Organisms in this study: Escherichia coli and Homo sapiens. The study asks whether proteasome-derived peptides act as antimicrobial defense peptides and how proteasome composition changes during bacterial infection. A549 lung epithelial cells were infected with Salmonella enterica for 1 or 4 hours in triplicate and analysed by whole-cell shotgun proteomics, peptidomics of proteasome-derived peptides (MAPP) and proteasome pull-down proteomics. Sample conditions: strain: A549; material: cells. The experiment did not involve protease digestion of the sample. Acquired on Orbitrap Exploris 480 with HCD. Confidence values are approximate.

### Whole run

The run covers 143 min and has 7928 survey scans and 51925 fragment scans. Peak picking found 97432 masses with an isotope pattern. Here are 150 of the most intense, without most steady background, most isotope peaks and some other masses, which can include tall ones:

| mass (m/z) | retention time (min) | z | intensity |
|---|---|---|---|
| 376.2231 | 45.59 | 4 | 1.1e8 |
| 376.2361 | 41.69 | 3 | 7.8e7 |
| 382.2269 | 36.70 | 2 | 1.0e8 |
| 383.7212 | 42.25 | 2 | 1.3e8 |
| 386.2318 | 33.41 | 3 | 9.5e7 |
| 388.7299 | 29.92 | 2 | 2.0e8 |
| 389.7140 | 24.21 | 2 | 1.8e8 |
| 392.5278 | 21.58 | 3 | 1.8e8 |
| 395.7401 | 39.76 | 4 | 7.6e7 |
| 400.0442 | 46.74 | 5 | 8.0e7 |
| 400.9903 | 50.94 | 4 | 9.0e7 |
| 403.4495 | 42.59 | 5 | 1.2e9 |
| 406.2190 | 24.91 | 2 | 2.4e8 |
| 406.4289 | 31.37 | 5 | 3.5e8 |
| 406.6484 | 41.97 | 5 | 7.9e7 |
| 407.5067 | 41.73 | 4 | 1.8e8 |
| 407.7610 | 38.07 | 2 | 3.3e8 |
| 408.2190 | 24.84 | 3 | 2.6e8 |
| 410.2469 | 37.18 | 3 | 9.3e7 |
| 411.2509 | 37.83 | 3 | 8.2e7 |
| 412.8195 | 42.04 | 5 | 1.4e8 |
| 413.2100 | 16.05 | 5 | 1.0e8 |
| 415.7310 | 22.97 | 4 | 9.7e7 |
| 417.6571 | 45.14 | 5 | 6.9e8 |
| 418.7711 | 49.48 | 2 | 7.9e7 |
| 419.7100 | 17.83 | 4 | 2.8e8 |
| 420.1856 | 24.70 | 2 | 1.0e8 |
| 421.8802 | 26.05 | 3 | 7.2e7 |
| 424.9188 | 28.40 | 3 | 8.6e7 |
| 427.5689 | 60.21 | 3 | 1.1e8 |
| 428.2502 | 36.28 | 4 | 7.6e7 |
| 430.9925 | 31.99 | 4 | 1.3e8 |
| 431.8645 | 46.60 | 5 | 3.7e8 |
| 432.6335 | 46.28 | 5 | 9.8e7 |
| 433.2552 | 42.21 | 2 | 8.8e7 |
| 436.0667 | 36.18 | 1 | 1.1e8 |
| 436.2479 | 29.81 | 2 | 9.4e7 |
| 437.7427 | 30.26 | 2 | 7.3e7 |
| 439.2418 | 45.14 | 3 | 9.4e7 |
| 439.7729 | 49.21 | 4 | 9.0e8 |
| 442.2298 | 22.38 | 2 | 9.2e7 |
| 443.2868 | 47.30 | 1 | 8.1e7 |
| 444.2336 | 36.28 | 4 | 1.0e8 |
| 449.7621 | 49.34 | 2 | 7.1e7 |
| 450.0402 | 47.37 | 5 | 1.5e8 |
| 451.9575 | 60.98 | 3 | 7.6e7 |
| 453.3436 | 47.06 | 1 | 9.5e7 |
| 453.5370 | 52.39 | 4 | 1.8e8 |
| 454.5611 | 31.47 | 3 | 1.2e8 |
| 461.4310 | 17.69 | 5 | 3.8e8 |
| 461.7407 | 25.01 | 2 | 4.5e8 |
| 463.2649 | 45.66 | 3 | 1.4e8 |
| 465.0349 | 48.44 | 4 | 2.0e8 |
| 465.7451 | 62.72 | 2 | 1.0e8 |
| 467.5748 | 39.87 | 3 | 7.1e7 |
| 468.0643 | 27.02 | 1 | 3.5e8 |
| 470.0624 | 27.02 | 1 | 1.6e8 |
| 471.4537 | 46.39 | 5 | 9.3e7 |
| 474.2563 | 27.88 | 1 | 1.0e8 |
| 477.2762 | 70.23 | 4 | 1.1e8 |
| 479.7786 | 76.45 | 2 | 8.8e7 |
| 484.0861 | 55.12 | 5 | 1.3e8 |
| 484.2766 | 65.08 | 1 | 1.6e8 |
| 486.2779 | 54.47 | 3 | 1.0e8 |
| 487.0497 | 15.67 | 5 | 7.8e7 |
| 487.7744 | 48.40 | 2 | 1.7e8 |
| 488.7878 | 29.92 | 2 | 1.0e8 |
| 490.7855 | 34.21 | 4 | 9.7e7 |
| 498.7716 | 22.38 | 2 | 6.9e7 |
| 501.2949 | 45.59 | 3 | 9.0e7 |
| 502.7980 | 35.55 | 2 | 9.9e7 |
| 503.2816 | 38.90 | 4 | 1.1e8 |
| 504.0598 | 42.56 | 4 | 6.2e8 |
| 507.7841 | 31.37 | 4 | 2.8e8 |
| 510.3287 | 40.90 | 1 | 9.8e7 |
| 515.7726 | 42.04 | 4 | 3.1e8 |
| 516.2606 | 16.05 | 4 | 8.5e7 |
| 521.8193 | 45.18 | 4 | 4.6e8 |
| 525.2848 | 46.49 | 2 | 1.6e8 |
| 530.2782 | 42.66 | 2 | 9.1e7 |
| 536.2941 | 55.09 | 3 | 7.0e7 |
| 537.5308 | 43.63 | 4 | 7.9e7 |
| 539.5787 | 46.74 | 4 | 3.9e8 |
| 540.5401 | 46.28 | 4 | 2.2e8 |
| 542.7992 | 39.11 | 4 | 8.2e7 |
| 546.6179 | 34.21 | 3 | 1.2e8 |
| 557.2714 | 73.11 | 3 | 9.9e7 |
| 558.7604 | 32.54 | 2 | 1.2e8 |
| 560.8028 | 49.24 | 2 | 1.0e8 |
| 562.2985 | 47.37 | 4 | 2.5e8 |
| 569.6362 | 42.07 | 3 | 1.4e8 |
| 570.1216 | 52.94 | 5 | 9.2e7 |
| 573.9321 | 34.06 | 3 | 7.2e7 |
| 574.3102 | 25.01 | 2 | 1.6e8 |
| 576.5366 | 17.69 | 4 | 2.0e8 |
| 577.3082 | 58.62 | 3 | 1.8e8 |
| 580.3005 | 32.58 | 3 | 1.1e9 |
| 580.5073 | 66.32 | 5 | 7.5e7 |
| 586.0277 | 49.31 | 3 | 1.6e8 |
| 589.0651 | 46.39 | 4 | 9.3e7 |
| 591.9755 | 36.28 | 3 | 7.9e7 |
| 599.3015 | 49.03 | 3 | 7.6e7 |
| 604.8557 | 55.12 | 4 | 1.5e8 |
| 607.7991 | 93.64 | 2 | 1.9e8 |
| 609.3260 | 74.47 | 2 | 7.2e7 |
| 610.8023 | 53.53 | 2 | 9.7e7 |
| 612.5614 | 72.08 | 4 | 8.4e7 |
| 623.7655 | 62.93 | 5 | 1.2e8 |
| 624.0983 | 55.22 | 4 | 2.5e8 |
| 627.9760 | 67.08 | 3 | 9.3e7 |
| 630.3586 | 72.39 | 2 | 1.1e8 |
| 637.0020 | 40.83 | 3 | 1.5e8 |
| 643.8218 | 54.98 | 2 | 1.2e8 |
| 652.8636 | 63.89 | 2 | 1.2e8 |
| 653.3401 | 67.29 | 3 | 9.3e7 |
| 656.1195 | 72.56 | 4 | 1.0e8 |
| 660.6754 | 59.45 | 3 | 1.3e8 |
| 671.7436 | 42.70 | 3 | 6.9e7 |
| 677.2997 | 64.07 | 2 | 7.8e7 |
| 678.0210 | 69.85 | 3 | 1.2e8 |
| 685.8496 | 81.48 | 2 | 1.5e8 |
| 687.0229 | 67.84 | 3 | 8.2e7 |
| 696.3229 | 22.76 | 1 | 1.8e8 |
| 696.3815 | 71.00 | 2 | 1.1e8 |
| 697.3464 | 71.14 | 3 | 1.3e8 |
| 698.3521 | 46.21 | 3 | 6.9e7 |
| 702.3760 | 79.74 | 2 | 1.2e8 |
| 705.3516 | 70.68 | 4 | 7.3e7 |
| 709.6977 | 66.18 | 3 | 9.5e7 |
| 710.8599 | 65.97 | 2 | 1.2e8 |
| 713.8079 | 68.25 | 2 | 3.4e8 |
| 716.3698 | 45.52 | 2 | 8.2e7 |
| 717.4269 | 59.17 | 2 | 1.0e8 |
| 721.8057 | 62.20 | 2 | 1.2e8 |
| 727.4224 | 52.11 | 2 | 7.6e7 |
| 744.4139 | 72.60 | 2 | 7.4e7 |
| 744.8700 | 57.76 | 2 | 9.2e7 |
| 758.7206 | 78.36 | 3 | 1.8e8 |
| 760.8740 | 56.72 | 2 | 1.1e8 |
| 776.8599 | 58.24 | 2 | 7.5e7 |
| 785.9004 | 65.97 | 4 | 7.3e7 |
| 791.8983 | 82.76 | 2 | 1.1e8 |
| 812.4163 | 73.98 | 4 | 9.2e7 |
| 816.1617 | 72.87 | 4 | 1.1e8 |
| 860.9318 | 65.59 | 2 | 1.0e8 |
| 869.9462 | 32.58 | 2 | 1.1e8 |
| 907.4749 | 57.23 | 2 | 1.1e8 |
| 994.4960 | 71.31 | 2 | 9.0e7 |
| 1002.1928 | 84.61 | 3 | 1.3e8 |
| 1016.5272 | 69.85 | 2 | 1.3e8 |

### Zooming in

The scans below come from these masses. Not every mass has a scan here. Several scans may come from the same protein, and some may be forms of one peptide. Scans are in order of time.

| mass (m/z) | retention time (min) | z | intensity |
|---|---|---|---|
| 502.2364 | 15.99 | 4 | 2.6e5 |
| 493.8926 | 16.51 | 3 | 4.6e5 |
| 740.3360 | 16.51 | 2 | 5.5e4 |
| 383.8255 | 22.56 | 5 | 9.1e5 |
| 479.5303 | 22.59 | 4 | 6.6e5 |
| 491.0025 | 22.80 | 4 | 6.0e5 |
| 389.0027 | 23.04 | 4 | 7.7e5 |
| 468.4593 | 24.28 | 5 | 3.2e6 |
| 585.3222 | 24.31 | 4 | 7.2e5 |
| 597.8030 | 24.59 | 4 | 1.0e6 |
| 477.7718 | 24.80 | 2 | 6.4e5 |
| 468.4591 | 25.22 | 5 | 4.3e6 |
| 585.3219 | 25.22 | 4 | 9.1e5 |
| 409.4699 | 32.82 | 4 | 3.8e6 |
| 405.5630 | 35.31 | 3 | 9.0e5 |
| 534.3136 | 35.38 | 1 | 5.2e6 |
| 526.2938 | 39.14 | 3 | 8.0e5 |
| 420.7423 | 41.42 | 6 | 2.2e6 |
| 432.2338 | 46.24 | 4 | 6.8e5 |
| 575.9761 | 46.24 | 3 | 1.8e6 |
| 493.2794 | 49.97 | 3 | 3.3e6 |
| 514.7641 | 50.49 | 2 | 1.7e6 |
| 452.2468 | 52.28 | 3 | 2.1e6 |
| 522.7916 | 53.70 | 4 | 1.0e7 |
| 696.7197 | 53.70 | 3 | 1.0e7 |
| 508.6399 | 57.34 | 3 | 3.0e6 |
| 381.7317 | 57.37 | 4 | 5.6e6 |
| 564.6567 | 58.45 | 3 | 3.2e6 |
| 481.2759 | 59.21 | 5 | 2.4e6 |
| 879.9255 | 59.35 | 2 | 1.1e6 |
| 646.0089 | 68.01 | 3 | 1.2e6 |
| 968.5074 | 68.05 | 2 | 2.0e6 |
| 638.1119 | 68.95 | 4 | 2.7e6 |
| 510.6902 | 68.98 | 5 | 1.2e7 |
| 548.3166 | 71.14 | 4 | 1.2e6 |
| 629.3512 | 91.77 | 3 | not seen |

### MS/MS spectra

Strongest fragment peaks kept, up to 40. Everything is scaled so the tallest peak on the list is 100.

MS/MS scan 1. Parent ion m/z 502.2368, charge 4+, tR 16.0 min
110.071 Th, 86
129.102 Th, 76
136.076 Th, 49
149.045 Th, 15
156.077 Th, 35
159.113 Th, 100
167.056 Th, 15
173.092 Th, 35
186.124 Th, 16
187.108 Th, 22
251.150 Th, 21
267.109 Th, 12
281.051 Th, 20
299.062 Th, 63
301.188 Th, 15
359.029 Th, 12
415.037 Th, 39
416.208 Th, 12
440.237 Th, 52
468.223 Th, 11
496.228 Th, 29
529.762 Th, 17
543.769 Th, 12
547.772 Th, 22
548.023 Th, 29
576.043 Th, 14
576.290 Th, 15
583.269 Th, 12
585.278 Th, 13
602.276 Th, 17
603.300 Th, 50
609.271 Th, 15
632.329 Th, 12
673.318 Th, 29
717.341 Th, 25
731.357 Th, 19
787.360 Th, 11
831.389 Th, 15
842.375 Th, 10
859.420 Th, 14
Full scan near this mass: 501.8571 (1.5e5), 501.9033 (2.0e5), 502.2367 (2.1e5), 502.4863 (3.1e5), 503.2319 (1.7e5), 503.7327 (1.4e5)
Ions assigned: Imm-H 110.071, Imm-Y 136.076, y1 156.077, y2-NH3 267.109, y3 440.237, y8++ 529.762, internal QQYR 576.290, y9-H2O++ 585.278, y4 603.300, y5 731.357, y6 859.420
Proposed sequence: NQQREYEAQQQYRQH
Estimated probability: 90%
Source protein: ATP-binding cassette sub-family F member 3 (ABCF3, Q9NUQ8)

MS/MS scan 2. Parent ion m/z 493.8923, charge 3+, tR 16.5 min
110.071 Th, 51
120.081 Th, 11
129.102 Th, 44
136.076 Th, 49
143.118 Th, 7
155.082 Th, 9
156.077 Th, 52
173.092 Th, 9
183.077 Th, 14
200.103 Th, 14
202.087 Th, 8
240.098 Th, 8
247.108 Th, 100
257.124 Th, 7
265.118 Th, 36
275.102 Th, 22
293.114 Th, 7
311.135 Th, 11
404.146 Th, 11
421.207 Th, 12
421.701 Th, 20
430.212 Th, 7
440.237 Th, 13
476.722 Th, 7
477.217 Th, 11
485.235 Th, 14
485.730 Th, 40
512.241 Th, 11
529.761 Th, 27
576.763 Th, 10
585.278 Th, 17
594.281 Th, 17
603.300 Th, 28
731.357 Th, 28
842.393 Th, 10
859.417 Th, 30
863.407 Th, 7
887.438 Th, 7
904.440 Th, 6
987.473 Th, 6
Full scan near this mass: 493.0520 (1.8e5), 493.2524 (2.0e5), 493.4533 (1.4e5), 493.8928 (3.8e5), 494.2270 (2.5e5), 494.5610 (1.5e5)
Relative to scan 1, this peptide measures about 526.26 Da lighter. Recurring here: scan 1's y1, y3, y4, y5, y6 and y8++.
Ions assigned: Imm-H 110.071, Imm-Y 136.076, y1 156.077, internal AQ 200.103, internal QQ 257.124, a2 265.118, b2-H2O 275.102, b2 293.114, b3-H2O 404.146, y6-NH3++ 421.701, y6++ 430.212, y3 440.237, y7-NH3++ 485.730, y8++ 529.761, y9-H2O++ 585.278, y9++ 594.281, y4 603.300, y5 731.357, y6-NH3 842.393, y6 859.417, y7 987.473
Proposed sequence: EYEAQQQYRQH
Estimated probability: 99%
Source protein: ATP-binding cassette sub-family F member 3 (ABCF3, Q9NUQ8)

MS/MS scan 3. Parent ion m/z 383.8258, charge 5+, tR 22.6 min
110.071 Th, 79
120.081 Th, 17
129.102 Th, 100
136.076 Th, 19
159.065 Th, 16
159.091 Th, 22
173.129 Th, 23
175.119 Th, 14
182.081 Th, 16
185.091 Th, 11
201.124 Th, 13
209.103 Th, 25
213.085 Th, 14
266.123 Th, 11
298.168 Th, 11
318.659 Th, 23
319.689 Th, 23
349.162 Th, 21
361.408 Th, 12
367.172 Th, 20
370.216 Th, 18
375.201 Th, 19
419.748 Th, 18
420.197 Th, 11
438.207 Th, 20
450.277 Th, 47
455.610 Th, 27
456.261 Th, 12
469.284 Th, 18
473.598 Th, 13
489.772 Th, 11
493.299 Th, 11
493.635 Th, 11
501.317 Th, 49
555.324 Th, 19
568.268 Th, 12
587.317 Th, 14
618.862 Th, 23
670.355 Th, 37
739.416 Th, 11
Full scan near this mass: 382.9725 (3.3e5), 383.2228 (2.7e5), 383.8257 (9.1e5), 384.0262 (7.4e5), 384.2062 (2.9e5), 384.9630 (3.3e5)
Ions assigned: Imm-H 110.071, internal VT-CO 173.129, internal VT 201.124, b2 209.103, b3 266.123, y6++ 319.689, b4-H2O 349.162, b4 367.172, y7++ 370.216, y8++ 419.748, b5-H2O 420.197, b5 438.207, y13+++ 455.610, y9++ 469.284, b10++ 489.772, y14+++ 493.299, y14+++ M+1 493.635, y5 501.317, y12++ 618.862, y7 739.416
Proposed sequence: HAGTALKNGKVVTHGGRVL
Estimated probability: 99%
Source protein: Trifunctional purine biosynthetic protein adenosine-3 (GART, P22102)

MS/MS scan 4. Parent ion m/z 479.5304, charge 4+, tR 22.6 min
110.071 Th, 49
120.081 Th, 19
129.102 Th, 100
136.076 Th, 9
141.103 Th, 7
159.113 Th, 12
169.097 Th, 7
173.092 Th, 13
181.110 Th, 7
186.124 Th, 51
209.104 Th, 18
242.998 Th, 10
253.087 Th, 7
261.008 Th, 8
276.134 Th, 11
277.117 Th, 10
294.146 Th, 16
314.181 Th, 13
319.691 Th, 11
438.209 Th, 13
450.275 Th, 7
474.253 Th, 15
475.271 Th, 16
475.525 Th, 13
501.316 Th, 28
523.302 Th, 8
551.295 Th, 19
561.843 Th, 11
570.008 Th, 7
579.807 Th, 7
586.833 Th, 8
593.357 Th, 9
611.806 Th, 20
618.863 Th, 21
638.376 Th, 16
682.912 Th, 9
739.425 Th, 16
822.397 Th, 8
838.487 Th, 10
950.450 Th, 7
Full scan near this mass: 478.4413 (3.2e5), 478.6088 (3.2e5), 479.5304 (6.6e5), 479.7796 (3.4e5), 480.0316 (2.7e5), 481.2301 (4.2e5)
The same neutral mass as scan 3, at another charge and at about the same time. Shared peaks include scan 3's b2, b5, y5, y6++, y7 and y12++.
Ions assigned: Imm-H 110.071, a2 181.110, b2 209.104, y6++ 319.691, b5 438.209, precursor-NH3++++ 475.271, precursor-NH3++++ M+1 475.525, y5 501.316, a6 523.302, b6 551.295, y11++ 561.843, y18+++ 593.357, y12++ 618.863, y6 638.376, y13++ 682.912, y7 739.425, y8 838.487
Proposed sequence: HAGTALKNGKVVTHGGRVL
Estimated probability: 99%
Source protein: Trifunctional purine biosynthetic protein adenosine-3 (GART, P22102)

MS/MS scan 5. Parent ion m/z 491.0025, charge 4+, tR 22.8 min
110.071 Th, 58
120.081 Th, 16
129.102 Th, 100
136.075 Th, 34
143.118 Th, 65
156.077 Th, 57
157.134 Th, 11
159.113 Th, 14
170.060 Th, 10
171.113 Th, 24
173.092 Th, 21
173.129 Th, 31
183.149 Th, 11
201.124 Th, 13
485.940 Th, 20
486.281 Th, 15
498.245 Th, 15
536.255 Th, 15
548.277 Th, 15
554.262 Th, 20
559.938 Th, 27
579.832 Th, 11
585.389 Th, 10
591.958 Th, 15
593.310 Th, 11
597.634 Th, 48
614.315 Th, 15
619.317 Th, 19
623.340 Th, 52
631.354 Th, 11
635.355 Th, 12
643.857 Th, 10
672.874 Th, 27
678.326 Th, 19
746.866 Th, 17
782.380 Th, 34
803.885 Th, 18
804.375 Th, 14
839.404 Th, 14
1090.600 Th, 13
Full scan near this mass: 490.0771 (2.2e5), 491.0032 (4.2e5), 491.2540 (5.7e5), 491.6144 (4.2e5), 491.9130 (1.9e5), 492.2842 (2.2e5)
Ions assigned: Imm-H 110.071, a2 143.118, b2 171.113, y12+++ 498.245, y13+++ 536.255, y9-H2O++ 548.277, y14+++ 559.938, y15+++ 597.634, y11++ 678.326, y12++ 746.866, y13++ 803.885, y14++ 839.404
Proposed sequence: AVLANHQNGRDTHMRQI
Estimated probability: 90%
Source protein: Anaphase-promoting complex subunit 10 (ANAPC10, Q9UM13)

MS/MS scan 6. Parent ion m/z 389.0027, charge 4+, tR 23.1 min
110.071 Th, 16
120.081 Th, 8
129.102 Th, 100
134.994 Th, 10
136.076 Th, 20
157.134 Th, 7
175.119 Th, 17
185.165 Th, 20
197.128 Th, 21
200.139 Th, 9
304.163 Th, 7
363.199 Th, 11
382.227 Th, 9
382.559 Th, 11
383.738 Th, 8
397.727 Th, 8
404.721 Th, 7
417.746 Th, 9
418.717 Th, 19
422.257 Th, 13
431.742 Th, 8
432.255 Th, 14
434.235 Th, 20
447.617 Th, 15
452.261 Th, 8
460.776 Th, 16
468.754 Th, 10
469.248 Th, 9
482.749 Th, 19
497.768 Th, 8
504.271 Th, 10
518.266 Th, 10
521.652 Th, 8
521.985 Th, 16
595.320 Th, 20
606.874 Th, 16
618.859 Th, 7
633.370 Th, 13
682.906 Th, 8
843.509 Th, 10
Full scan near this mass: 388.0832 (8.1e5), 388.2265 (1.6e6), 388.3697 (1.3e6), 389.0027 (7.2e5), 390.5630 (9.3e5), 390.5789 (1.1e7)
Ions assigned: y1 175.119, a2 185.165, y3 363.199, y8++ 422.257, y4 434.235, y12+++ 447.617, y11++ 606.874, y6 633.370, y8 843.509
Proposed sequence: LVKKIQPLAKATSR
Estimated probability: 99%
Source protein: Trifunctional purine biosynthetic protein adenosine-3 (GART, P22102)

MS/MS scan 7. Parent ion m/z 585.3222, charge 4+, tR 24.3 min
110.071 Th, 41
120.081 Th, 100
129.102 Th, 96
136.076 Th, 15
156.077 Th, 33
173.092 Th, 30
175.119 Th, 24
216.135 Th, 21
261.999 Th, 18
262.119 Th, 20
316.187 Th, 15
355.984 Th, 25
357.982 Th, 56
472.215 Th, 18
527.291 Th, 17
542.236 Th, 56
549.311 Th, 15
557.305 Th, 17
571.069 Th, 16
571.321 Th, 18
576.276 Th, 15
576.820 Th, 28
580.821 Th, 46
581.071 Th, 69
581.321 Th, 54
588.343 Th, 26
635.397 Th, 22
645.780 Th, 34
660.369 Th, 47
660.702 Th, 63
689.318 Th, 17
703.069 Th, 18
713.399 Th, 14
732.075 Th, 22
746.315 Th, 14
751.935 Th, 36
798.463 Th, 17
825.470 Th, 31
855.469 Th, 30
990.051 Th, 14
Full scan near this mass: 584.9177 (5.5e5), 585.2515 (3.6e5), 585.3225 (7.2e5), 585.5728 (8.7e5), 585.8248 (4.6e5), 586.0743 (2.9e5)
Ions assigned: Imm-F 120.081, Imm-Y 136.076, y1 175.119, y17++++ 549.311, y18++++ 571.069, y18++++ M+1 571.321, precursor-H2O++++ 580.821, precursor-NH3++++ 581.071, precursor-NH3++++ M+1 581.321, y13+++ 588.343, y5 635.397, y15+++ 660.369, y15+++ M+1 660.702, y16+++ 703.069, y17+++ 732.075, y11++ 751.935, y6 798.463, y12++ 825.470, y15++ 990.051
Proposed sequence: GSSKTDLFYERKKYGFKKR
Estimated probability: 99%
Source protein: PHD finger-like domain-containing protein 5A (PHF5A, Q7RTV0)

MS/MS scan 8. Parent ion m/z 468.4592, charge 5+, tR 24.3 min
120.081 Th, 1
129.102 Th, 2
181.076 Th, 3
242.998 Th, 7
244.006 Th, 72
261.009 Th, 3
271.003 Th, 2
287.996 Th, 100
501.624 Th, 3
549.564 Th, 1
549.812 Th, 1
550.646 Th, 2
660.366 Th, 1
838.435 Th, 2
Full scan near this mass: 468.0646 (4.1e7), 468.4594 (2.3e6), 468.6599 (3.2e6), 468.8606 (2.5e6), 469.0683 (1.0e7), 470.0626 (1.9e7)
Ions assigned: Imm-F 120.081, y11+++ 501.624, y12+++ 550.646, y15+++ 660.366
Proposed sequence: GSSKTDLFYERKKYGFKKR
Estimated probability: 60%
Source protein: PHD finger-like domain-containing protein 5A (PHF5A, Q7RTV0), if the peptide is right

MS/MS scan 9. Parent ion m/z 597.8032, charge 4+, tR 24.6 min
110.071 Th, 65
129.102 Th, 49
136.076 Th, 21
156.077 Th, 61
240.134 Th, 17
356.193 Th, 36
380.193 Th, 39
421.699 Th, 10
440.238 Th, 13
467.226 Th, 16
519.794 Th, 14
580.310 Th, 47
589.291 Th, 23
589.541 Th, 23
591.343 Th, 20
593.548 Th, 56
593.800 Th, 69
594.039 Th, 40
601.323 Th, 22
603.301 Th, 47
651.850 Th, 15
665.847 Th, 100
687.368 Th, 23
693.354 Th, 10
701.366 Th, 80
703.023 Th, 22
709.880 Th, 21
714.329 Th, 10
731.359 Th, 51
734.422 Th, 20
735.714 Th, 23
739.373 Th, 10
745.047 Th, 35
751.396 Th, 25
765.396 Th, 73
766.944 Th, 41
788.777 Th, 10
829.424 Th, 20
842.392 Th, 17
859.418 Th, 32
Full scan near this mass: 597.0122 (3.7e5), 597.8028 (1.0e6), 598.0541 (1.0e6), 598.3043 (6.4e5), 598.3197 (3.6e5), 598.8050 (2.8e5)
Relative to scan 1, this peptide measures about 382.27 Da heavier. Shared peaks include that scan's y1, y3, y4, y5 and y6.
Ions assigned: Imm-H 110.071, Imm-Y 136.076, y1 156.077, internal LNQ 356.193, y6-NH3++ 421.699, y3 440.238, b8++ 519.794, precursor-NH3++++ 593.548, precursor-NH3++++ M+1 593.800, b9++ 601.323, y4 603.301, b10++ 665.847, b11++ 701.366, y5-NH3 714.329, y5 731.359, b17+++ 745.047, b12++ 765.396, b13++ 829.424, y6-NH3 842.392, y6 859.418
Proposed sequence: RLLNQQREYEAQQQYRQH
Estimated probability: 99%
Source protein: ATP-binding cassette sub-family F member 3 (ABCF3, Q9NUQ8)

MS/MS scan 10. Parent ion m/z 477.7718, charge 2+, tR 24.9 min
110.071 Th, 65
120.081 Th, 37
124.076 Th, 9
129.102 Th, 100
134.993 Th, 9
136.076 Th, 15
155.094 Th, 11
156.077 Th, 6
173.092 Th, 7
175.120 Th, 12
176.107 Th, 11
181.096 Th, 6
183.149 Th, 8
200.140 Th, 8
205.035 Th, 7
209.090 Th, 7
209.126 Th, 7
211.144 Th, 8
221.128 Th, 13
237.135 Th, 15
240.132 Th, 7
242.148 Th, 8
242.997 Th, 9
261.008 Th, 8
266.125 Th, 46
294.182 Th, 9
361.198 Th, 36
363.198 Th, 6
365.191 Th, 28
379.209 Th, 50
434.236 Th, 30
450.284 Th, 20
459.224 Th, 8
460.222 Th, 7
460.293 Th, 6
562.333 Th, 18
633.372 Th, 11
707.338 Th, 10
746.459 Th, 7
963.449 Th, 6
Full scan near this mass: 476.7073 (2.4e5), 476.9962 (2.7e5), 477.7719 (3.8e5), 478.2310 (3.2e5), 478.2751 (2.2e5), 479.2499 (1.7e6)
Compared with scan 6, the neutral mass is about 598.45 Da lighter. Recurring here: scan 6's y1, y3, y4 and y6.
Ions assigned: y1 175.120, a2 181.096, b2 209.090, a3 294.182, y3 363.198, y4 434.236, y5 562.333, y6 633.372, y7 746.459
Proposed sequence: (-17.03)-QPLAKATSR
Estimated probability: 99%
Source protein: Trifunctional purine biosynthetic protein adenosine-3 (GART, P22102)

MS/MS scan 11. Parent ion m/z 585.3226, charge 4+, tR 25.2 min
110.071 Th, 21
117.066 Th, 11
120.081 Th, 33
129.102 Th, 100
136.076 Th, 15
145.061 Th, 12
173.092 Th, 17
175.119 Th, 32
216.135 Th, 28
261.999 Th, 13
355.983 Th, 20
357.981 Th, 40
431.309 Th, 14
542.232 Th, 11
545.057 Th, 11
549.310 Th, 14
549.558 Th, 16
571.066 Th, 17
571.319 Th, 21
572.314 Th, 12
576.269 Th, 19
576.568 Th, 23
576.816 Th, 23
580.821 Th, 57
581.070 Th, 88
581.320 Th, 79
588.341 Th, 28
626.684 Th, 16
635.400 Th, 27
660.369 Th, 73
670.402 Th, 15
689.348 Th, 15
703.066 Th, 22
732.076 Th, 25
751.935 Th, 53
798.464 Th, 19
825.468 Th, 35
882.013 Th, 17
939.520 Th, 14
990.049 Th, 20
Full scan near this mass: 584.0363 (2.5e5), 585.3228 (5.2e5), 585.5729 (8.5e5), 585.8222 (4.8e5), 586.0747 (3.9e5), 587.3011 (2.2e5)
The same precursor as scan 7. Shared peaks include scan 7's y12++, y13+++, y15++, y15+++, y16+++, y17+++, y17++++ and y18++++.
Ions assigned: a2 117.066, Imm-F 120.081, Imm-Y 136.076, b2 145.061, y1 175.119, internal SK 216.135, y3 431.309, y17++++ 549.310, y17++++ M+1 549.558, y18++++ 571.066, y18++++ M+1 571.319, b6 576.269, precursor-H2O++++ 580.821, precursor-NH3++++ 581.070, precursor-NH3++++ M+1 581.320, y13+++ 588.341, y14+++ 626.684, y5 635.400, y15+++ 660.369, y10++ 670.402, b7 689.348, y16+++ 703.066, y17+++ 732.076, y11++ 751.935, y6 798.464, y12++ 825.468, y13++ 882.013, y14++ 939.520, y15++ 990.049
Proposed sequence: GSSKTDLFYERKKYGFKKR
Estimated probability: 99%
Source protein: PHD finger-like domain-containing protein 5A (PHF5A, Q7RTV0)

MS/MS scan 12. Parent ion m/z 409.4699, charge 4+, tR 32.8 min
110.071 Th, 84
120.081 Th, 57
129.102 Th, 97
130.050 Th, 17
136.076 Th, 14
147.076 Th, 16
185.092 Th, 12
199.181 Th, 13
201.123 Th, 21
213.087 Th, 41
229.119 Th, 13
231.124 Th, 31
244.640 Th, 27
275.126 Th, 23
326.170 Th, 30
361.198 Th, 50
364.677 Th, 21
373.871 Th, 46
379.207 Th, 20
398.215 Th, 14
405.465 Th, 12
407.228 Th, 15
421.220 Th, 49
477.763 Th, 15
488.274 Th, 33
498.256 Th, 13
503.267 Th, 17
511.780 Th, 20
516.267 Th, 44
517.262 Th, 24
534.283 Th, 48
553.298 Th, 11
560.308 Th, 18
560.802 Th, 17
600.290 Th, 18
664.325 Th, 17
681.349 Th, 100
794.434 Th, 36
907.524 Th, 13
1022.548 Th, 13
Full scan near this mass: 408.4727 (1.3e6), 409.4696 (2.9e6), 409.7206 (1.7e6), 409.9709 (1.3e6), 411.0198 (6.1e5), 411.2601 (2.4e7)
Ions assigned: Imm-H 110.071, Imm-F 120.081, y1-NH3 130.050, y1 147.076, internal PD-CO 185.092, internal DL-CO 201.123, internal PD 213.087, internal DL 229.119, internal HH 275.126, internal PDL 326.170, b3-H2O 361.198, b6++ 364.677, y9+++ 373.871, b3 379.207, b7++ 421.220, b8++ 477.763, a4 488.274, b4-H2O 498.256, y8-NH3++ 503.267, y8++ 511.780, b4 516.267, y4 534.283, y9++ 560.308, y5-NH3 664.325, y5 681.349, y6 794.434, y7 907.524, y8 1022.548
Proposed sequence: (+42.01)-AKHHPDLIFCRKQ
Estimated probability: 99%
Source protein: PHD finger-like domain-containing protein 5A (PHF5A, Q7RTV0)

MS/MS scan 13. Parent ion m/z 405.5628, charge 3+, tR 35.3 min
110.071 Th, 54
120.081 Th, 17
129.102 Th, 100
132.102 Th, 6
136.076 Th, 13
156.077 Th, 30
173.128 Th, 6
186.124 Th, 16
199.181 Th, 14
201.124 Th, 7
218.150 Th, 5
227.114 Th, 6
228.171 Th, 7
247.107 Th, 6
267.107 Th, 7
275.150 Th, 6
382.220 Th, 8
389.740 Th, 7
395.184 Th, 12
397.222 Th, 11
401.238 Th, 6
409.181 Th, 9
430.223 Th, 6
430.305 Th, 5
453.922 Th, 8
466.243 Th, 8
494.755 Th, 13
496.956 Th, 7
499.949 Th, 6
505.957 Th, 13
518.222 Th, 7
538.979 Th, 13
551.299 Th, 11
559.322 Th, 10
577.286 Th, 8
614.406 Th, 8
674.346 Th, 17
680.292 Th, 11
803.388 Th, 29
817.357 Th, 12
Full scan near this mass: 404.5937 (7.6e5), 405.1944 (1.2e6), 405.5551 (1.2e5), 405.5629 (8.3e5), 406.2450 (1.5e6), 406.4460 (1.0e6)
Ions assigned: y1 132.102, a2 199.181, y8++ 466.243, y9++ 494.755, y10++ 551.299, y5 559.322, y6 674.346, y7 803.388
Proposed sequence: LLGKEDAAREI
Estimated probability: 99%
Source protein: Sequestosome-1 (SQSTM1, Q13501)

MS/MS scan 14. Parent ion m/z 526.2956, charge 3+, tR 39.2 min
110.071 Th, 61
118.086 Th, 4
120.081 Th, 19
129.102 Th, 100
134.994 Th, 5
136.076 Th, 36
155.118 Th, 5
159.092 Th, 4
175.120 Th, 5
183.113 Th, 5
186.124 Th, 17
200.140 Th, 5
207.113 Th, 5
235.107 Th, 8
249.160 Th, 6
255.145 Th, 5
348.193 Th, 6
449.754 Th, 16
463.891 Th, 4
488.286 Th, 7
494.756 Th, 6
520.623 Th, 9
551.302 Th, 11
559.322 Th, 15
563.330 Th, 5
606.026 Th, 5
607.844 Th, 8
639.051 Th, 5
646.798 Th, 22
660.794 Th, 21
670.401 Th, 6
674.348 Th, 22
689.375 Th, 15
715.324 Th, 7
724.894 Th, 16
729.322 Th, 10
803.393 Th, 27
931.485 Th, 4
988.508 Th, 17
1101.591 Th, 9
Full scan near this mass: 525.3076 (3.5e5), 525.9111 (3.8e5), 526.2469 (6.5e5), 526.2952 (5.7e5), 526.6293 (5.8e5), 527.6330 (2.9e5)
Relative to scan 13, this peptide measures about 362.20 Da heavier. The peaks in common include that scan's y5, y6, y7, y9++ and y10++.
Ions assigned: Imm-Y 136.076, b2-NH3 183.113, b2 200.140, internal AYL 348.193, y4 488.286, y9++ 494.756, precursor-NH3+++ 520.623, y10++ 551.302, y5 559.322, y11++ 607.844, y6 674.348, y12++ 689.375, y13++ 724.894, y7 803.393, y8 931.485, y9 988.508, y10 1101.591
Proposed sequence: KAYLLGKEDAAREI
Estimated probability: 99%
Source protein: Sequestosome-1 (SQSTM1, Q13501)

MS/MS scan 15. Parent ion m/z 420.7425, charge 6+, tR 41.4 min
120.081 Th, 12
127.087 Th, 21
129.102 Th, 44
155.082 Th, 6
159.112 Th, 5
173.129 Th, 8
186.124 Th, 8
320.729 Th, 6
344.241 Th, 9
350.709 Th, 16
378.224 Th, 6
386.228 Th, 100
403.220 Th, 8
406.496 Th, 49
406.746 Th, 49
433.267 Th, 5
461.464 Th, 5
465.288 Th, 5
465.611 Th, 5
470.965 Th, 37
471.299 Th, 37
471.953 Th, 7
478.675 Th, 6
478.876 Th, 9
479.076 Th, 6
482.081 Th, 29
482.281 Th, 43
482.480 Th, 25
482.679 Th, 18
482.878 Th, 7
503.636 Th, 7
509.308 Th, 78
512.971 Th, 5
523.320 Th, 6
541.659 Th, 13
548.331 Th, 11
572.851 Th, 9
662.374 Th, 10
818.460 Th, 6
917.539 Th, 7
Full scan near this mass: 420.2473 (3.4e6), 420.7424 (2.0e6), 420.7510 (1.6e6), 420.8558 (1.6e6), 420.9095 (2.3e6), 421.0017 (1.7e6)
Ions assigned: nothing assigned
Proposed sequence: no peptide assigned

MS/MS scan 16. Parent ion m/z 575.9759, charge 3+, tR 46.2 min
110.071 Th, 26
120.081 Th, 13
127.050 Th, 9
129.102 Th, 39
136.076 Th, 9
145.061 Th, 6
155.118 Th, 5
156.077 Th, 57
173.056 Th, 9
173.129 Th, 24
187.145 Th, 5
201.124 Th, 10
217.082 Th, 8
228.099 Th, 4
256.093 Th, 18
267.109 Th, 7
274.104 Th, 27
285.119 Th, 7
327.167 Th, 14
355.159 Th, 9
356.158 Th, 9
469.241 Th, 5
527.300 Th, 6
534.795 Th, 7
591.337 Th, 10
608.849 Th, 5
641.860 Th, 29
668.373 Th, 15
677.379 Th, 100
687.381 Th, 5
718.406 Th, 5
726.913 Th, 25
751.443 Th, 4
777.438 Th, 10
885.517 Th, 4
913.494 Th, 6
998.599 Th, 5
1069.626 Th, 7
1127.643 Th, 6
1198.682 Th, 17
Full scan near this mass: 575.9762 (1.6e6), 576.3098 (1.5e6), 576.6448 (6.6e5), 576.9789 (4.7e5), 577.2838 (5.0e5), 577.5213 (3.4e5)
Ions assigned: Imm-H 110.071, a2 145.061, y1 156.077, b2 173.056, internal TV-CO 173.129, internal TV 201.124, internal DT 217.082, b3-H2O 256.093, y2-H2O 267.109, b3 274.104, y2 285.119, b4-H2O 355.159, y3 356.158, y4 469.241, y9++ 534.795, y10++ 591.337, y11++ 641.860, y12-H2O++ 668.373, y12++ 677.379, y13-NH3++ 718.406, y13++ 726.913, y14++ 777.438
Proposed sequence: GDTVATLSERVKLAEH
Estimated probability: 99%
Source protein: Trifunctional purine biosynthetic protein adenosine-3 (GART, P22102)

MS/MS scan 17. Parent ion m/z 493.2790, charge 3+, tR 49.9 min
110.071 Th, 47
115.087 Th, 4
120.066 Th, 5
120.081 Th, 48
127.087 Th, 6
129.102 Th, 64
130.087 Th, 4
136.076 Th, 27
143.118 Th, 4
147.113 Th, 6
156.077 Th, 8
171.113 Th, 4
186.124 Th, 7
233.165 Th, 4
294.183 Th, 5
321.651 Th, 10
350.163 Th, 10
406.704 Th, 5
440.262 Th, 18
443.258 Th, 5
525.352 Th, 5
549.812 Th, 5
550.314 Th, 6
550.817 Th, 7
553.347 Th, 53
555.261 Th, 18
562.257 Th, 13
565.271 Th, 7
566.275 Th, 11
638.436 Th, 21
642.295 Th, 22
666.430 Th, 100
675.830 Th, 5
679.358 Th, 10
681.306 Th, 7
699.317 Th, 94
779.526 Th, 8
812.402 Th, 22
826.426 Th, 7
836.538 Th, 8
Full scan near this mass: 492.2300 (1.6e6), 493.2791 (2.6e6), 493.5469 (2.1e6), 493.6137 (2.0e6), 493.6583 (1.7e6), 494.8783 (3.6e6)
Ions assigned: Imm-H 110.071, internal IG-CO 143.118, y1 156.077, internal IG 171.113, y6++ 321.651, y7++ 350.163, y8++ 406.704, b4 440.262, a5 525.352, b5 553.347, y5 555.261, a6 638.436, y6 642.295, b6 666.430, y7-H2O 681.306, y7 699.317, y8 812.402, b8 836.538
Proposed sequence: (+42.01)-AARVLIIGSGGREH
Estimated probability: 99%
Source protein: Trifunctional purine biosynthetic protein adenosine-3 (GART, P22102)

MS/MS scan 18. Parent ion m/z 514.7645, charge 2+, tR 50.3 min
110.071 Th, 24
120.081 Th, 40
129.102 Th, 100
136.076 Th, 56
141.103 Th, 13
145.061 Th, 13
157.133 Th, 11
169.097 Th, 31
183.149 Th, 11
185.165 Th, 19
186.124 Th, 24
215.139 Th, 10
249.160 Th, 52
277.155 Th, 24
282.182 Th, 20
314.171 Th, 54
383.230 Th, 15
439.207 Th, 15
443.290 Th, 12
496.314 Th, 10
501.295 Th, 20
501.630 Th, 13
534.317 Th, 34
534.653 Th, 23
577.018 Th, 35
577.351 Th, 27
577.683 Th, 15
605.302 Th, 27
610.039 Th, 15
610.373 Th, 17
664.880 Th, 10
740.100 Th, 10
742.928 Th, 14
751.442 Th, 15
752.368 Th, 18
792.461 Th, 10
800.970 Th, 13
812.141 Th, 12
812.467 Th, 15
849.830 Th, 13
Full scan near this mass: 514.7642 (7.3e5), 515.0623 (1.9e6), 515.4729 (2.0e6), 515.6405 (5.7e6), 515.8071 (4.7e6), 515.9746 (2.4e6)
Ions assigned: Imm-H 110.071, Imm-F 120.081, Imm-Y 136.076, a2 249.160, b2 277.155, y3 314.171, internal FPGH 439.207, y6 605.302, y7 752.368
Proposed sequence: YLFPGHPPT
Estimated probability: 90%
Source protein: Caspase-2 (CASP2, P42575)

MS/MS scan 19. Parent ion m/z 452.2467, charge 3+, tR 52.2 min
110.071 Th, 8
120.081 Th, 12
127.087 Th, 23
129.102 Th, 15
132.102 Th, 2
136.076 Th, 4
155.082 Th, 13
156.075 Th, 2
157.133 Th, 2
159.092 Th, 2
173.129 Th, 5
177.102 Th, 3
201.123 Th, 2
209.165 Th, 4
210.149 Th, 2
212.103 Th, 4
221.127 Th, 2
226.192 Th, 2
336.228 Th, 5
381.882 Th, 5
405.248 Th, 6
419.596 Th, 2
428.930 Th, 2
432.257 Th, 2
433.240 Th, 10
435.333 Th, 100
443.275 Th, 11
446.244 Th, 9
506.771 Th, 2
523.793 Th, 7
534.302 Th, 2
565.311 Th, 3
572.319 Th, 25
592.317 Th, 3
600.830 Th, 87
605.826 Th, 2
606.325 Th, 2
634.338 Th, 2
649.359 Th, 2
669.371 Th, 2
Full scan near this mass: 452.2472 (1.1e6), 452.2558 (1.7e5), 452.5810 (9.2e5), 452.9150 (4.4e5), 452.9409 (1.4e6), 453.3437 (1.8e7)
Ions assigned: a2 127.087, b2 155.082, internal LS-CO 173.129, internal LS 201.123, b3 212.103, y10+++ 381.882, y4 432.257, y12+++ 433.240, precursor-H2O+++ 446.244, y9++ 523.793, y10++ 572.319, y11-NH3++ 592.317, y11++ 600.830, y12++ 649.359
Proposed sequence: GPGPCERLLSRVA
Estimated probability: 90%
Source protein: Sequestosome-1 (SQSTM1, Q13501)

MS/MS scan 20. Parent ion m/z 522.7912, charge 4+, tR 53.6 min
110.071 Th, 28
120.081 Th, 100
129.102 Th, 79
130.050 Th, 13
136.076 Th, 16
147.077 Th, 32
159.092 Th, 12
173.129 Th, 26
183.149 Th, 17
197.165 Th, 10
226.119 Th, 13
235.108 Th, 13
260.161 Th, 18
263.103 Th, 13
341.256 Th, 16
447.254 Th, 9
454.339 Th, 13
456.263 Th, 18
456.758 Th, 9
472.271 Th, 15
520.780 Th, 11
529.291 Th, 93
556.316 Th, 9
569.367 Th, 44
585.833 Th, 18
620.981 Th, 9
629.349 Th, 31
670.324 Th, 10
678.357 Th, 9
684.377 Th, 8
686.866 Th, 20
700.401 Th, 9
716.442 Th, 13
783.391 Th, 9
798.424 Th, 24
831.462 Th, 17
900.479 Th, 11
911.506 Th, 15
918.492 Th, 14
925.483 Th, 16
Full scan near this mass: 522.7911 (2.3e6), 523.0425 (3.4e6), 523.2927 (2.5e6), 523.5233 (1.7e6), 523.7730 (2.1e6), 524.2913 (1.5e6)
Ions assigned: Imm-F 120.081, y1-NH3 130.050, y1 147.077, internal DF-CO 235.108, y2 260.161, internal DF 263.103, b3 341.256, b4 454.339, y8++ 472.271, y9-NH3++ 520.780, y9++ 529.291, b5 569.367, y10++ 585.833, y11++ 629.349, y12-NH3++ 678.357, y12++ 686.866, y6 700.401, b6 716.442, b7 831.462, b8-H2O 900.479, b8 918.492
Proposed sequence: KIVIDFDSINSRPSQKLQ
Estimated probability: 99%
Source protein: Deoxycytidylate deaminase (DCTD, P32321)

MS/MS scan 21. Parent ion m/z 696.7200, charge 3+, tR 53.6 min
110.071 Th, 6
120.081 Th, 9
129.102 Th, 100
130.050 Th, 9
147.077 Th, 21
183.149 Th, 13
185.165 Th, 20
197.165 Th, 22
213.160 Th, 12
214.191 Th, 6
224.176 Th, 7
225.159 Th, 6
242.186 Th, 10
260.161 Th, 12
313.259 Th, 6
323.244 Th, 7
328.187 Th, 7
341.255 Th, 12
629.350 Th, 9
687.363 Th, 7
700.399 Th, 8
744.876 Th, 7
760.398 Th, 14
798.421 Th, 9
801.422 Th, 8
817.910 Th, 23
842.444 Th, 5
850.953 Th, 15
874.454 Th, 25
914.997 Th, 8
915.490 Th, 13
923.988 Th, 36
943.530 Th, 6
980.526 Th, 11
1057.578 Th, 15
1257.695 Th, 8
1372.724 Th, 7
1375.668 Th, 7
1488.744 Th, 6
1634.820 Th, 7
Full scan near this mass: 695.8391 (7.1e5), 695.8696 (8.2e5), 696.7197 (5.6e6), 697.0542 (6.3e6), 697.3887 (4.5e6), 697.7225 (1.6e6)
The same neutral mass as scan 20, in a different charge state and at about the same time. The peaks in common include that scan's b3, y1, y2, y6 and y11++.
Ions assigned: Imm-F 120.081, y1-NH3 130.050, y1 147.077, internal IV-CO 185.165, internal IV 213.160, a2 214.191, b2-H2O 224.176, b2-NH3 225.159, b2 242.186, y2 260.161, a3 313.259, b3-H2O 323.244, internal VID 328.187, b3 341.255, y11++ 629.350, y6 700.399, y13++ 760.398, y14++ 817.910, b15-NH3++ 842.444, b15++ 850.953, y15++ 874.454, b16++ 914.997, y16++ 923.988, y8 943.530, y17++ 980.526, y9 1057.578, y11 1257.695, y12 1372.724, y14 1634.820
Proposed sequence: KIVIDFDSINSRPSQKLQ
Estimated probability: 99%
Source protein: Deoxycytidylate deaminase (DCTD, P32321)

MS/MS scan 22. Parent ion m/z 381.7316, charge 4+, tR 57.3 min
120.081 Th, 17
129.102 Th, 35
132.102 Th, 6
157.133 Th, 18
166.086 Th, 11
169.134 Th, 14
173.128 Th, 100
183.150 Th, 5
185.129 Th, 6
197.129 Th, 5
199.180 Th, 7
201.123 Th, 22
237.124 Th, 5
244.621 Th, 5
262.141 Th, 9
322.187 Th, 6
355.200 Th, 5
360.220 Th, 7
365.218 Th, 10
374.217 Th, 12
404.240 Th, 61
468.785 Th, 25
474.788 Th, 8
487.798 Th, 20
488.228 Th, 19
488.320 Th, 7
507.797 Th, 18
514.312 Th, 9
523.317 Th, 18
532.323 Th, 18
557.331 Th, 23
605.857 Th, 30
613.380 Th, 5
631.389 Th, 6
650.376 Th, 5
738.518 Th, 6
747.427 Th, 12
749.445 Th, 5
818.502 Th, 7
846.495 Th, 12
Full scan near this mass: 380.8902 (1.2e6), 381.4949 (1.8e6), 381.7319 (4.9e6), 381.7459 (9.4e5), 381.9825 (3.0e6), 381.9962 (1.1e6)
Ions assigned: Imm-F 120.081, y1 166.086, internal PV-CO 169.134, a2 173.128, internal PV 197.129, b2 201.123, y2 237.124, y3 365.218, y11+++ 404.240, y9++ 507.797, y10++ 557.331, y11++ 605.857
Proposed sequence: SLLPVLRSGHVKAF
Estimated probability: 99%
Source protein: Trifunctional purine biosynthetic protein adenosine-3 (GART, P22102)

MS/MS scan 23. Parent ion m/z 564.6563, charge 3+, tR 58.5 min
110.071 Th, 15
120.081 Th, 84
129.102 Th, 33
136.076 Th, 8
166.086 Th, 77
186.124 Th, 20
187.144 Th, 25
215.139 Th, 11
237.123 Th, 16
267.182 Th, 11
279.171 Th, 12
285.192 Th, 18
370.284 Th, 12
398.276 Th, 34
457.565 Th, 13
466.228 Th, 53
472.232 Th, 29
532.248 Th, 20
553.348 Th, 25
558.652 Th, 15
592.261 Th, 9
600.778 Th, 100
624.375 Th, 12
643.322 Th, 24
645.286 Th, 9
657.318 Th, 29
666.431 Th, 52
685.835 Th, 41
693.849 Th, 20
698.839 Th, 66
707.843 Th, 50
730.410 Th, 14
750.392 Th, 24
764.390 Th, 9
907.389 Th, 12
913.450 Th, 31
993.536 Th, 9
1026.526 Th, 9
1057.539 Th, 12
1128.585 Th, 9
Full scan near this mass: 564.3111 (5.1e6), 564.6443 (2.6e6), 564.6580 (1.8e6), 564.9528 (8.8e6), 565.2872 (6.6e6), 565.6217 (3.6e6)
Relative to scan 17, the neutral mass is about 214.13 Da heavier. Shared peaks include that scan's b5 and b6. Moved by the same mass: that scan's y7 to 913.450 (y9 here), y8 to 1026.526 (y10 here).
Ions assigned: Imm-H 110.071, y2-H2O 215.139, b5 553.348, precursor-H2O+++ 558.652, b6 666.431, b14++ 730.410, y9 913.450, y10 1026.526
Proposed sequence: (+42.01)-AARVLIIGSGGREHTL
Estimated probability: 90%
Source protein: Trifunctional purine biosynthetic protein adenosine-3 (GART, P22102)

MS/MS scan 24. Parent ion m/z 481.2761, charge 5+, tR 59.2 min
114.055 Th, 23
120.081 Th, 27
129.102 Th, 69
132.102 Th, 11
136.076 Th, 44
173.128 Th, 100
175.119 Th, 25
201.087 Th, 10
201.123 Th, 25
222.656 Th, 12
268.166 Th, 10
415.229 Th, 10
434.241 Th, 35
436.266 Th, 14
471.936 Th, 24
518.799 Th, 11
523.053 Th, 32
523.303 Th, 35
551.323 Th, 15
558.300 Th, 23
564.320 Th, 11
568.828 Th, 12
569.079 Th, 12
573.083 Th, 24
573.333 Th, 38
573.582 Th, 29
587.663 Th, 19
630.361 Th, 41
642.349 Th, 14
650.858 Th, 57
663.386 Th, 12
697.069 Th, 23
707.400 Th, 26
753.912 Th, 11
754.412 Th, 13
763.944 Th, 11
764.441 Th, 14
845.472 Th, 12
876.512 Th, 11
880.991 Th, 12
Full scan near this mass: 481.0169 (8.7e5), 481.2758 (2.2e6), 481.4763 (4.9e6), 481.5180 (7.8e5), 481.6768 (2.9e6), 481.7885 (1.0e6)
Ions assigned: b1 114.055, Imm-Y 136.076, internal SL-CO 173.128, y1 175.119, b2 201.087, internal SL 201.123, y3++ 222.656, y10+++ 415.229, y11+++ 434.241, y7++ 436.266, y12+++ 471.936, y9++ 558.300, y15+++ 587.663, y16+++ 630.361, y11-NH3++ 642.349, y11++ 650.858, y17+++ 663.386, y18+++ 697.069, y12++ 707.400, y13++ 763.944, y13++ M+1 764.441, y14++ 845.472, y15++ 880.991
Proposed sequence: (+42.01)-ASLTVKAYLLGKEDAAREIRR
Estimated probability: 99%
Source protein: Sequestosome-1 (SQSTM1, Q13501)

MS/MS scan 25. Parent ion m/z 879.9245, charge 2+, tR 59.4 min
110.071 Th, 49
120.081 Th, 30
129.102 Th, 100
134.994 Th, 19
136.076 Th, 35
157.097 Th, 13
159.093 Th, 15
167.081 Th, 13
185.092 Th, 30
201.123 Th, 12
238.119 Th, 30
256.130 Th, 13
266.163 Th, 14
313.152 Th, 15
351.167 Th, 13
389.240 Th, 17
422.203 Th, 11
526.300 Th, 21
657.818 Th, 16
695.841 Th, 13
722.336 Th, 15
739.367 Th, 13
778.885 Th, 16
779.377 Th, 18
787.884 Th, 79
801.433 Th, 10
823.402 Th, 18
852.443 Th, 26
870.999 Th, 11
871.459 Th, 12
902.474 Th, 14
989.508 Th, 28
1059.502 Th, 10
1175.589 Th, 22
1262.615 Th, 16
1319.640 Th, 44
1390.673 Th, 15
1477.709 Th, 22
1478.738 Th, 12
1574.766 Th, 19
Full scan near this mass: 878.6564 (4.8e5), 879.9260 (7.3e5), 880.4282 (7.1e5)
Ions assigned: Imm-H 110.071, Imm-F 120.081, a2 157.097, Imm-W 159.093, b2-H2O 167.081, b2 185.092, internal APS-H2O 238.119, internal APS 256.130, internal HK 266.163, internal PSAG 313.152, b4-H2O 351.167, y3 389.240, b5-H2O 422.203, y4 526.300, y12++ 695.841, y13++ 739.367, y14-H2O++ 778.885, y14-NH3++ 779.377, y14++ 787.884, y6 801.433, y15++ 823.402, y7 902.474, y8 989.508, y9 1175.589, y10 1262.615, y11 1319.640, y12 1390.673, y13 1477.709, y14 1574.766
Proposed sequence: (+42.01)-AAPSAGSWSTFQHKEL
Estimated probability: 99%
Source protein: Caspase-2 (CASP2, P42575)

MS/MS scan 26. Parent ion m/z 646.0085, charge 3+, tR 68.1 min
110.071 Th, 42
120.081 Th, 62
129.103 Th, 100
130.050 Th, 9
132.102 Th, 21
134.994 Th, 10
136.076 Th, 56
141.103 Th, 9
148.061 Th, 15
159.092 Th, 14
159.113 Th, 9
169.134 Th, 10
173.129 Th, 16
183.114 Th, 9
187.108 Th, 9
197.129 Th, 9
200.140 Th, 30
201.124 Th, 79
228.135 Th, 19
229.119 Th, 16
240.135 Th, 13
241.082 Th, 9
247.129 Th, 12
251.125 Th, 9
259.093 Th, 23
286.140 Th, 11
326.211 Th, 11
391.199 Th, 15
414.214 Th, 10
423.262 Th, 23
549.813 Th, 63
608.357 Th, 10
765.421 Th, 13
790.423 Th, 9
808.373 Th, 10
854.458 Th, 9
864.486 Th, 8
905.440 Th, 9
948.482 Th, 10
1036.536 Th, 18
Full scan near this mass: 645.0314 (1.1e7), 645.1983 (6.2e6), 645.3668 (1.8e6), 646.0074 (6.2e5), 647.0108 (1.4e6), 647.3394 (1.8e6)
Ions assigned: Imm-H 110.071, y1 132.102, Imm-Y 136.076, a2 201.124, b2 229.119, b3 286.140, y3 326.211, y4 423.262, y14++ 790.423, y16++ 854.458
Proposed sequence: DIGAALDTIQYSKHPPPL
Estimated probability: 90%
Source protein: Sequestosome-1 (SQSTM1, Q13501)

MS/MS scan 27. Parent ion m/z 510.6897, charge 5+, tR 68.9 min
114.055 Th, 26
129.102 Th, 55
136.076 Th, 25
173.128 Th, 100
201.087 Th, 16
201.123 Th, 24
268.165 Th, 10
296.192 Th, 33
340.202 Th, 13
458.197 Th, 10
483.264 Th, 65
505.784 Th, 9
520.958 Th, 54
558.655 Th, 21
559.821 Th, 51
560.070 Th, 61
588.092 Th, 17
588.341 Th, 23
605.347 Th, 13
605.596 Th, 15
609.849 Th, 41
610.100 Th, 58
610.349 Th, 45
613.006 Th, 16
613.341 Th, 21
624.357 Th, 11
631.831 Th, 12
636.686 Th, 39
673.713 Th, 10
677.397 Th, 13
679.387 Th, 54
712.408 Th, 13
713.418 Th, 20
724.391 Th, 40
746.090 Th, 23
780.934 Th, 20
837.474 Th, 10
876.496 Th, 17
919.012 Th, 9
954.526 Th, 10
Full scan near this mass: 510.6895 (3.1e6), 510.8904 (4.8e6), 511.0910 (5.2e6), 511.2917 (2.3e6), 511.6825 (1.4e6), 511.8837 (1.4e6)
Relative to scan 24, this peptide measures about 147.07 Da heavier. Recurring here: scan 24's b1 and b2. Shifted by that mass, divided by the ion's charge: that scan's y3++ to 296.192 (y4++ here), y9++ to 631.831 (y10++ here), y11++ to 724.391 (y12++ here), y11+++ to 483.264 (y12+++ here), y12++ to 780.934 (y13++ here).
Ions assigned: b1 114.055, Imm-Y 136.076, internal SL-CO 173.128, b2 201.087, internal SL 201.123, y4++ 296.192, y8+++ 340.202, y12+++ 483.264, y13+++ 520.958, y14+++ 558.655, y15+++ 613.006, y15+++ M+1 613.341, y10++ 631.831, y16+++ 636.686, y17+++ 679.387, y18+++ 712.408, b7 713.418, y12++ 724.391, y19+++ 746.090, y13++ 780.934, y15++ 919.012, y16++ 954.526
Proposed sequence: (+42.01)-ASLTVKAYLLGKEDAAREIRRF
Estimated probability: 99%
Source protein: Sequestosome-1 (SQSTM1, Q13501)

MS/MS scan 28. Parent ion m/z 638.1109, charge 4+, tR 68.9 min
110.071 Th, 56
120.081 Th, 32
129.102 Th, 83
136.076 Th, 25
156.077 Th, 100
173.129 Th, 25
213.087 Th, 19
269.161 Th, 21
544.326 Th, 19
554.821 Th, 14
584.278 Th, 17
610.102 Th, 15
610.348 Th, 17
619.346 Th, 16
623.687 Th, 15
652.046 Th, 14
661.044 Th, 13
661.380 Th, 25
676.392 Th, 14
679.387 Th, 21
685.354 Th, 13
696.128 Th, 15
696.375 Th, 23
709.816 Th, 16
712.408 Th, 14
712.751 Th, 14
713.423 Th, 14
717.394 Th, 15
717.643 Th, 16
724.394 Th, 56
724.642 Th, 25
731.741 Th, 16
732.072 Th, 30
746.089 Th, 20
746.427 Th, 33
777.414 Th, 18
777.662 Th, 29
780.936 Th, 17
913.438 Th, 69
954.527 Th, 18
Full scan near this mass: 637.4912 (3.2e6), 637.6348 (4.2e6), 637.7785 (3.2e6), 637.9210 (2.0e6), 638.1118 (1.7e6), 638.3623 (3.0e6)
Same neutral mass as scan 27, in a different charge state and at about the same time. Recurring here: that scan's b7, y12++, y13++, y16++, y17+++, y18+++ and y19+++.
Ions assigned: Imm-F 120.081, Imm-Y 136.076, y17+++ 679.387, y18+++ 712.408, b7 713.423, y12++ 724.394, y19+++ 746.089, y19+++ M+1 746.427, y13++ 780.936, y16++ 954.527
Proposed sequence: (+42.01)-ASLTVKAYLLGKEDAAREIRRF
Estimated probability: 90%
Source protein: Sequestosome-1 (SQSTM1, Q13501)

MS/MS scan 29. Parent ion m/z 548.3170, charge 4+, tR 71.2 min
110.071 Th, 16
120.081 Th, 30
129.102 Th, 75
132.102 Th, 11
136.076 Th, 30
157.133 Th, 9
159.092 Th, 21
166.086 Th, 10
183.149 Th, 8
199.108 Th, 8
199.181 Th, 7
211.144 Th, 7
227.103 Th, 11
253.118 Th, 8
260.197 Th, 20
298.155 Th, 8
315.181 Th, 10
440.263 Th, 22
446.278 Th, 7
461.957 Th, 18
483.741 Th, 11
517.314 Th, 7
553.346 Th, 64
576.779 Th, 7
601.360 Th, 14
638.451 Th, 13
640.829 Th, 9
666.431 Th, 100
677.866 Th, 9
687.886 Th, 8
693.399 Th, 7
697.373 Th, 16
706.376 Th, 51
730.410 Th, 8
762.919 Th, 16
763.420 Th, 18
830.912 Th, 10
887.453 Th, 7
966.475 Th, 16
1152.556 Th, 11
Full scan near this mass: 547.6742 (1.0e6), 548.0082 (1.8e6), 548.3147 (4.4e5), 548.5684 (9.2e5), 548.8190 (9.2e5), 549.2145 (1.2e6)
Relative to scan 23, the neutral mass is about 498.29 Da heavier. Shared peaks include scan 23's b5, b6 and b14++.
Ions assigned: Imm-H 110.071, y1 132.102, Imm-W 159.092, y2 260.197, internal WK 315.181, b4 440.263, y3 446.278, y4 517.314, b5 553.346, b6 666.431, y12++ 677.866, y13-H2O++ 697.373, y13++ 706.376, b14++ 730.410, y14++ 762.919, y14++ M+1 763.420
Proposed sequence: (+42.01)-AARVLIIGSGGREHTLAWKL
Estimated probability: 99%
Source protein: Trifunctional purine biosynthetic protein adenosine-3 (GART, P22102)

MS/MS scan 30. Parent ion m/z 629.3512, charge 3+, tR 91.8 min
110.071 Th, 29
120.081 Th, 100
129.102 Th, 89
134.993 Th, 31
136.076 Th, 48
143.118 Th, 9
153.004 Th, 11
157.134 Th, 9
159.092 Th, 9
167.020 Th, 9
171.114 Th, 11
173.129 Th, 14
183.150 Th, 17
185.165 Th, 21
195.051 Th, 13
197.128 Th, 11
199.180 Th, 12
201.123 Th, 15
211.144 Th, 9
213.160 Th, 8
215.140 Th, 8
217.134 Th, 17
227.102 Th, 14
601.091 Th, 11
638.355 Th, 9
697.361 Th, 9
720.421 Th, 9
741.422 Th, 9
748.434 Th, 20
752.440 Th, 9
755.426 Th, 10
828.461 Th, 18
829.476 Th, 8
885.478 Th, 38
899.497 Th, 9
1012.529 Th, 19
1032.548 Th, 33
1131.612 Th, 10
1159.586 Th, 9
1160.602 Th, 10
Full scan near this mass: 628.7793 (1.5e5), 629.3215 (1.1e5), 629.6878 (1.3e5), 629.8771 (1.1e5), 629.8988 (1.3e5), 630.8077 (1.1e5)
Ions assigned: Imm-F 120.081, a2 185.165, b2 213.160, b7-H2O 638.355, y6 741.422, b8 755.426, y7 828.461, y8 885.478, y9 1032.548, y10 1131.612
Proposed sequence: LVGDLASVVFGSQRPLLD
Estimated probability: 90%
Source protein: COMM domain-containing protein 5 (COMMD5, Q9GZQ3)

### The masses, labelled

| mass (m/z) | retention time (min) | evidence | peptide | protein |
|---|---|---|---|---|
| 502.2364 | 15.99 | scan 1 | NQQREYEAQQQYRQH | ABCF3 |
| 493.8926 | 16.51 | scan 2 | EYEAQQQYRQH | ABCF3 |
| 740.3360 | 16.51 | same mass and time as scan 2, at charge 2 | EYEAQQQYRQH | ABCF3 |
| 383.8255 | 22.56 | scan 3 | HAGTALKNGKVVTHGGRVL | GART |
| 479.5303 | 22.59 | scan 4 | HAGTALKNGKVVTHGGRVL | GART |
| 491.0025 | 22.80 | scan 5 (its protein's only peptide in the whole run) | AVLANHQNGRDTHMRQI | ANAPC10 (rests on one peptide) |
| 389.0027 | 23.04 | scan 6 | LVKKIQPLAKATSR | GART |
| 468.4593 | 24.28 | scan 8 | GSSKTDLFYERKKYGFKKR (uncertain) | PHF5A, if the peptide is right |
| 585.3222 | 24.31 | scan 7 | GSSKTDLFYERKKYGFKKR | PHF5A |
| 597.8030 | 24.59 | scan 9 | RLLNQQREYEAQQQYRQH | ABCF3 |
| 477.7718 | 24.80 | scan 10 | (-17.03)-QPLAKATSR | GART |
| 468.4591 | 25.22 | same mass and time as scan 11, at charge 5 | GSSKTDLFYERKKYGFKKR | PHF5A |
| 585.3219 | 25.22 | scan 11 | GSSKTDLFYERKKYGFKKR | PHF5A |
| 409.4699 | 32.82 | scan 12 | (+42.01)-AKHHPDLIFCRKQ | PHF5A |
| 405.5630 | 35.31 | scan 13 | LLGKEDAAREI | SQSTM1 |
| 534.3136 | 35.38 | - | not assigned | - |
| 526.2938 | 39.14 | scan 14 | KAYLLGKEDAAREI | SQSTM1 |
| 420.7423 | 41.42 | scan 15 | not assigned | - |
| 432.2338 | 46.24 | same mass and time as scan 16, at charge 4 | GDTVATLSERVKLAEH | GART |
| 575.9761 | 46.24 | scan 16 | GDTVATLSERVKLAEH | GART |
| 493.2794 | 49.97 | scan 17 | (+42.01)-AARVLIIGSGGREH | GART |
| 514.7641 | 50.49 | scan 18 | YLFPGHPPT | CASP2 |
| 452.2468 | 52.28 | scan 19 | GPGPCERLLSRVA | SQSTM1 |
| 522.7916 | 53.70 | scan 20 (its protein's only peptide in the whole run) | KIVIDFDSINSRPSQKLQ | DCTD (rests on one peptide) |
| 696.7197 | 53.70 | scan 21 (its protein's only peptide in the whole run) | KIVIDFDSINSRPSQKLQ | DCTD (rests on one peptide) |
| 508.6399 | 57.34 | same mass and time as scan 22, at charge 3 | SLLPVLRSGHVKAF | GART |
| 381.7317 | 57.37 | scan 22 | SLLPVLRSGHVKAF | GART |
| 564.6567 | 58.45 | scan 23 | (+42.01)-AARVLIIGSGGREHTL | GART |
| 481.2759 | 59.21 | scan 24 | (+42.01)-ASLTVKAYLLGKEDAAREIRR | SQSTM1 |
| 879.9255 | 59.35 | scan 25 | (+42.01)-AAPSAGSWSTFQHKEL | CASP2 |
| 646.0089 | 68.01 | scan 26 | DIGAALDTIQYSKHPPPL | SQSTM1 |
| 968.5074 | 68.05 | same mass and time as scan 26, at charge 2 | DIGAALDTIQYSKHPPPL | SQSTM1 |
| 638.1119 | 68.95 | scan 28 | (+42.01)-ASLTVKAYLLGKEDAAREIRRF | SQSTM1 |
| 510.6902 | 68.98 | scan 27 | (+42.01)-ASLTVKAYLLGKEDAAREIRRF | SQSTM1 |
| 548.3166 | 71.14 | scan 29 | (+42.01)-AARVLIIGSGGREHTLAWKL | GART |
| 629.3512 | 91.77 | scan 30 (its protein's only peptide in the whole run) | LVGDLASVVFGSQRPLLD | COMMD5 (rests on one peptide) |

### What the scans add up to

- Scans 1, 2 and 9: 3 peptides of ATP-binding cassette sub-family F member 3 (ABCF3, Q9NUQ8). These scans cover residues 419-436 of its 709 residues.
- Scans 3, 4, 6, 10, 16, 17, 22, 23 and 29: 8 peptides of Trifunctional purine biosynthetic protein adenosine-3 (GART, P22102). These scans cover residues 2-21, 369-387, 450-463, 665-678 and 966-981 of its 1010 residues.
- Scans 7, 11 and 12: 2 peptides of PHD finger-like domain-containing protein 5A (PHF5A, Q7RTV0). These scans cover residues 2-14 and 92-110 of its 110 residues. Scan 8 may belong here too.
- Scans 13, 14, 19, 24, 26, 27 and 28: 6 peptides of Sequestosome-1 (SQSTM1, Q13501). These scans cover residues 2-23, 40-52 and 423-440 of its 440 residues.
- Scans 18 and 25: 2 peptides of Caspase-2 (CASP2, P42575). These scans cover residues 2-17 and 444-452 of its 452 residues.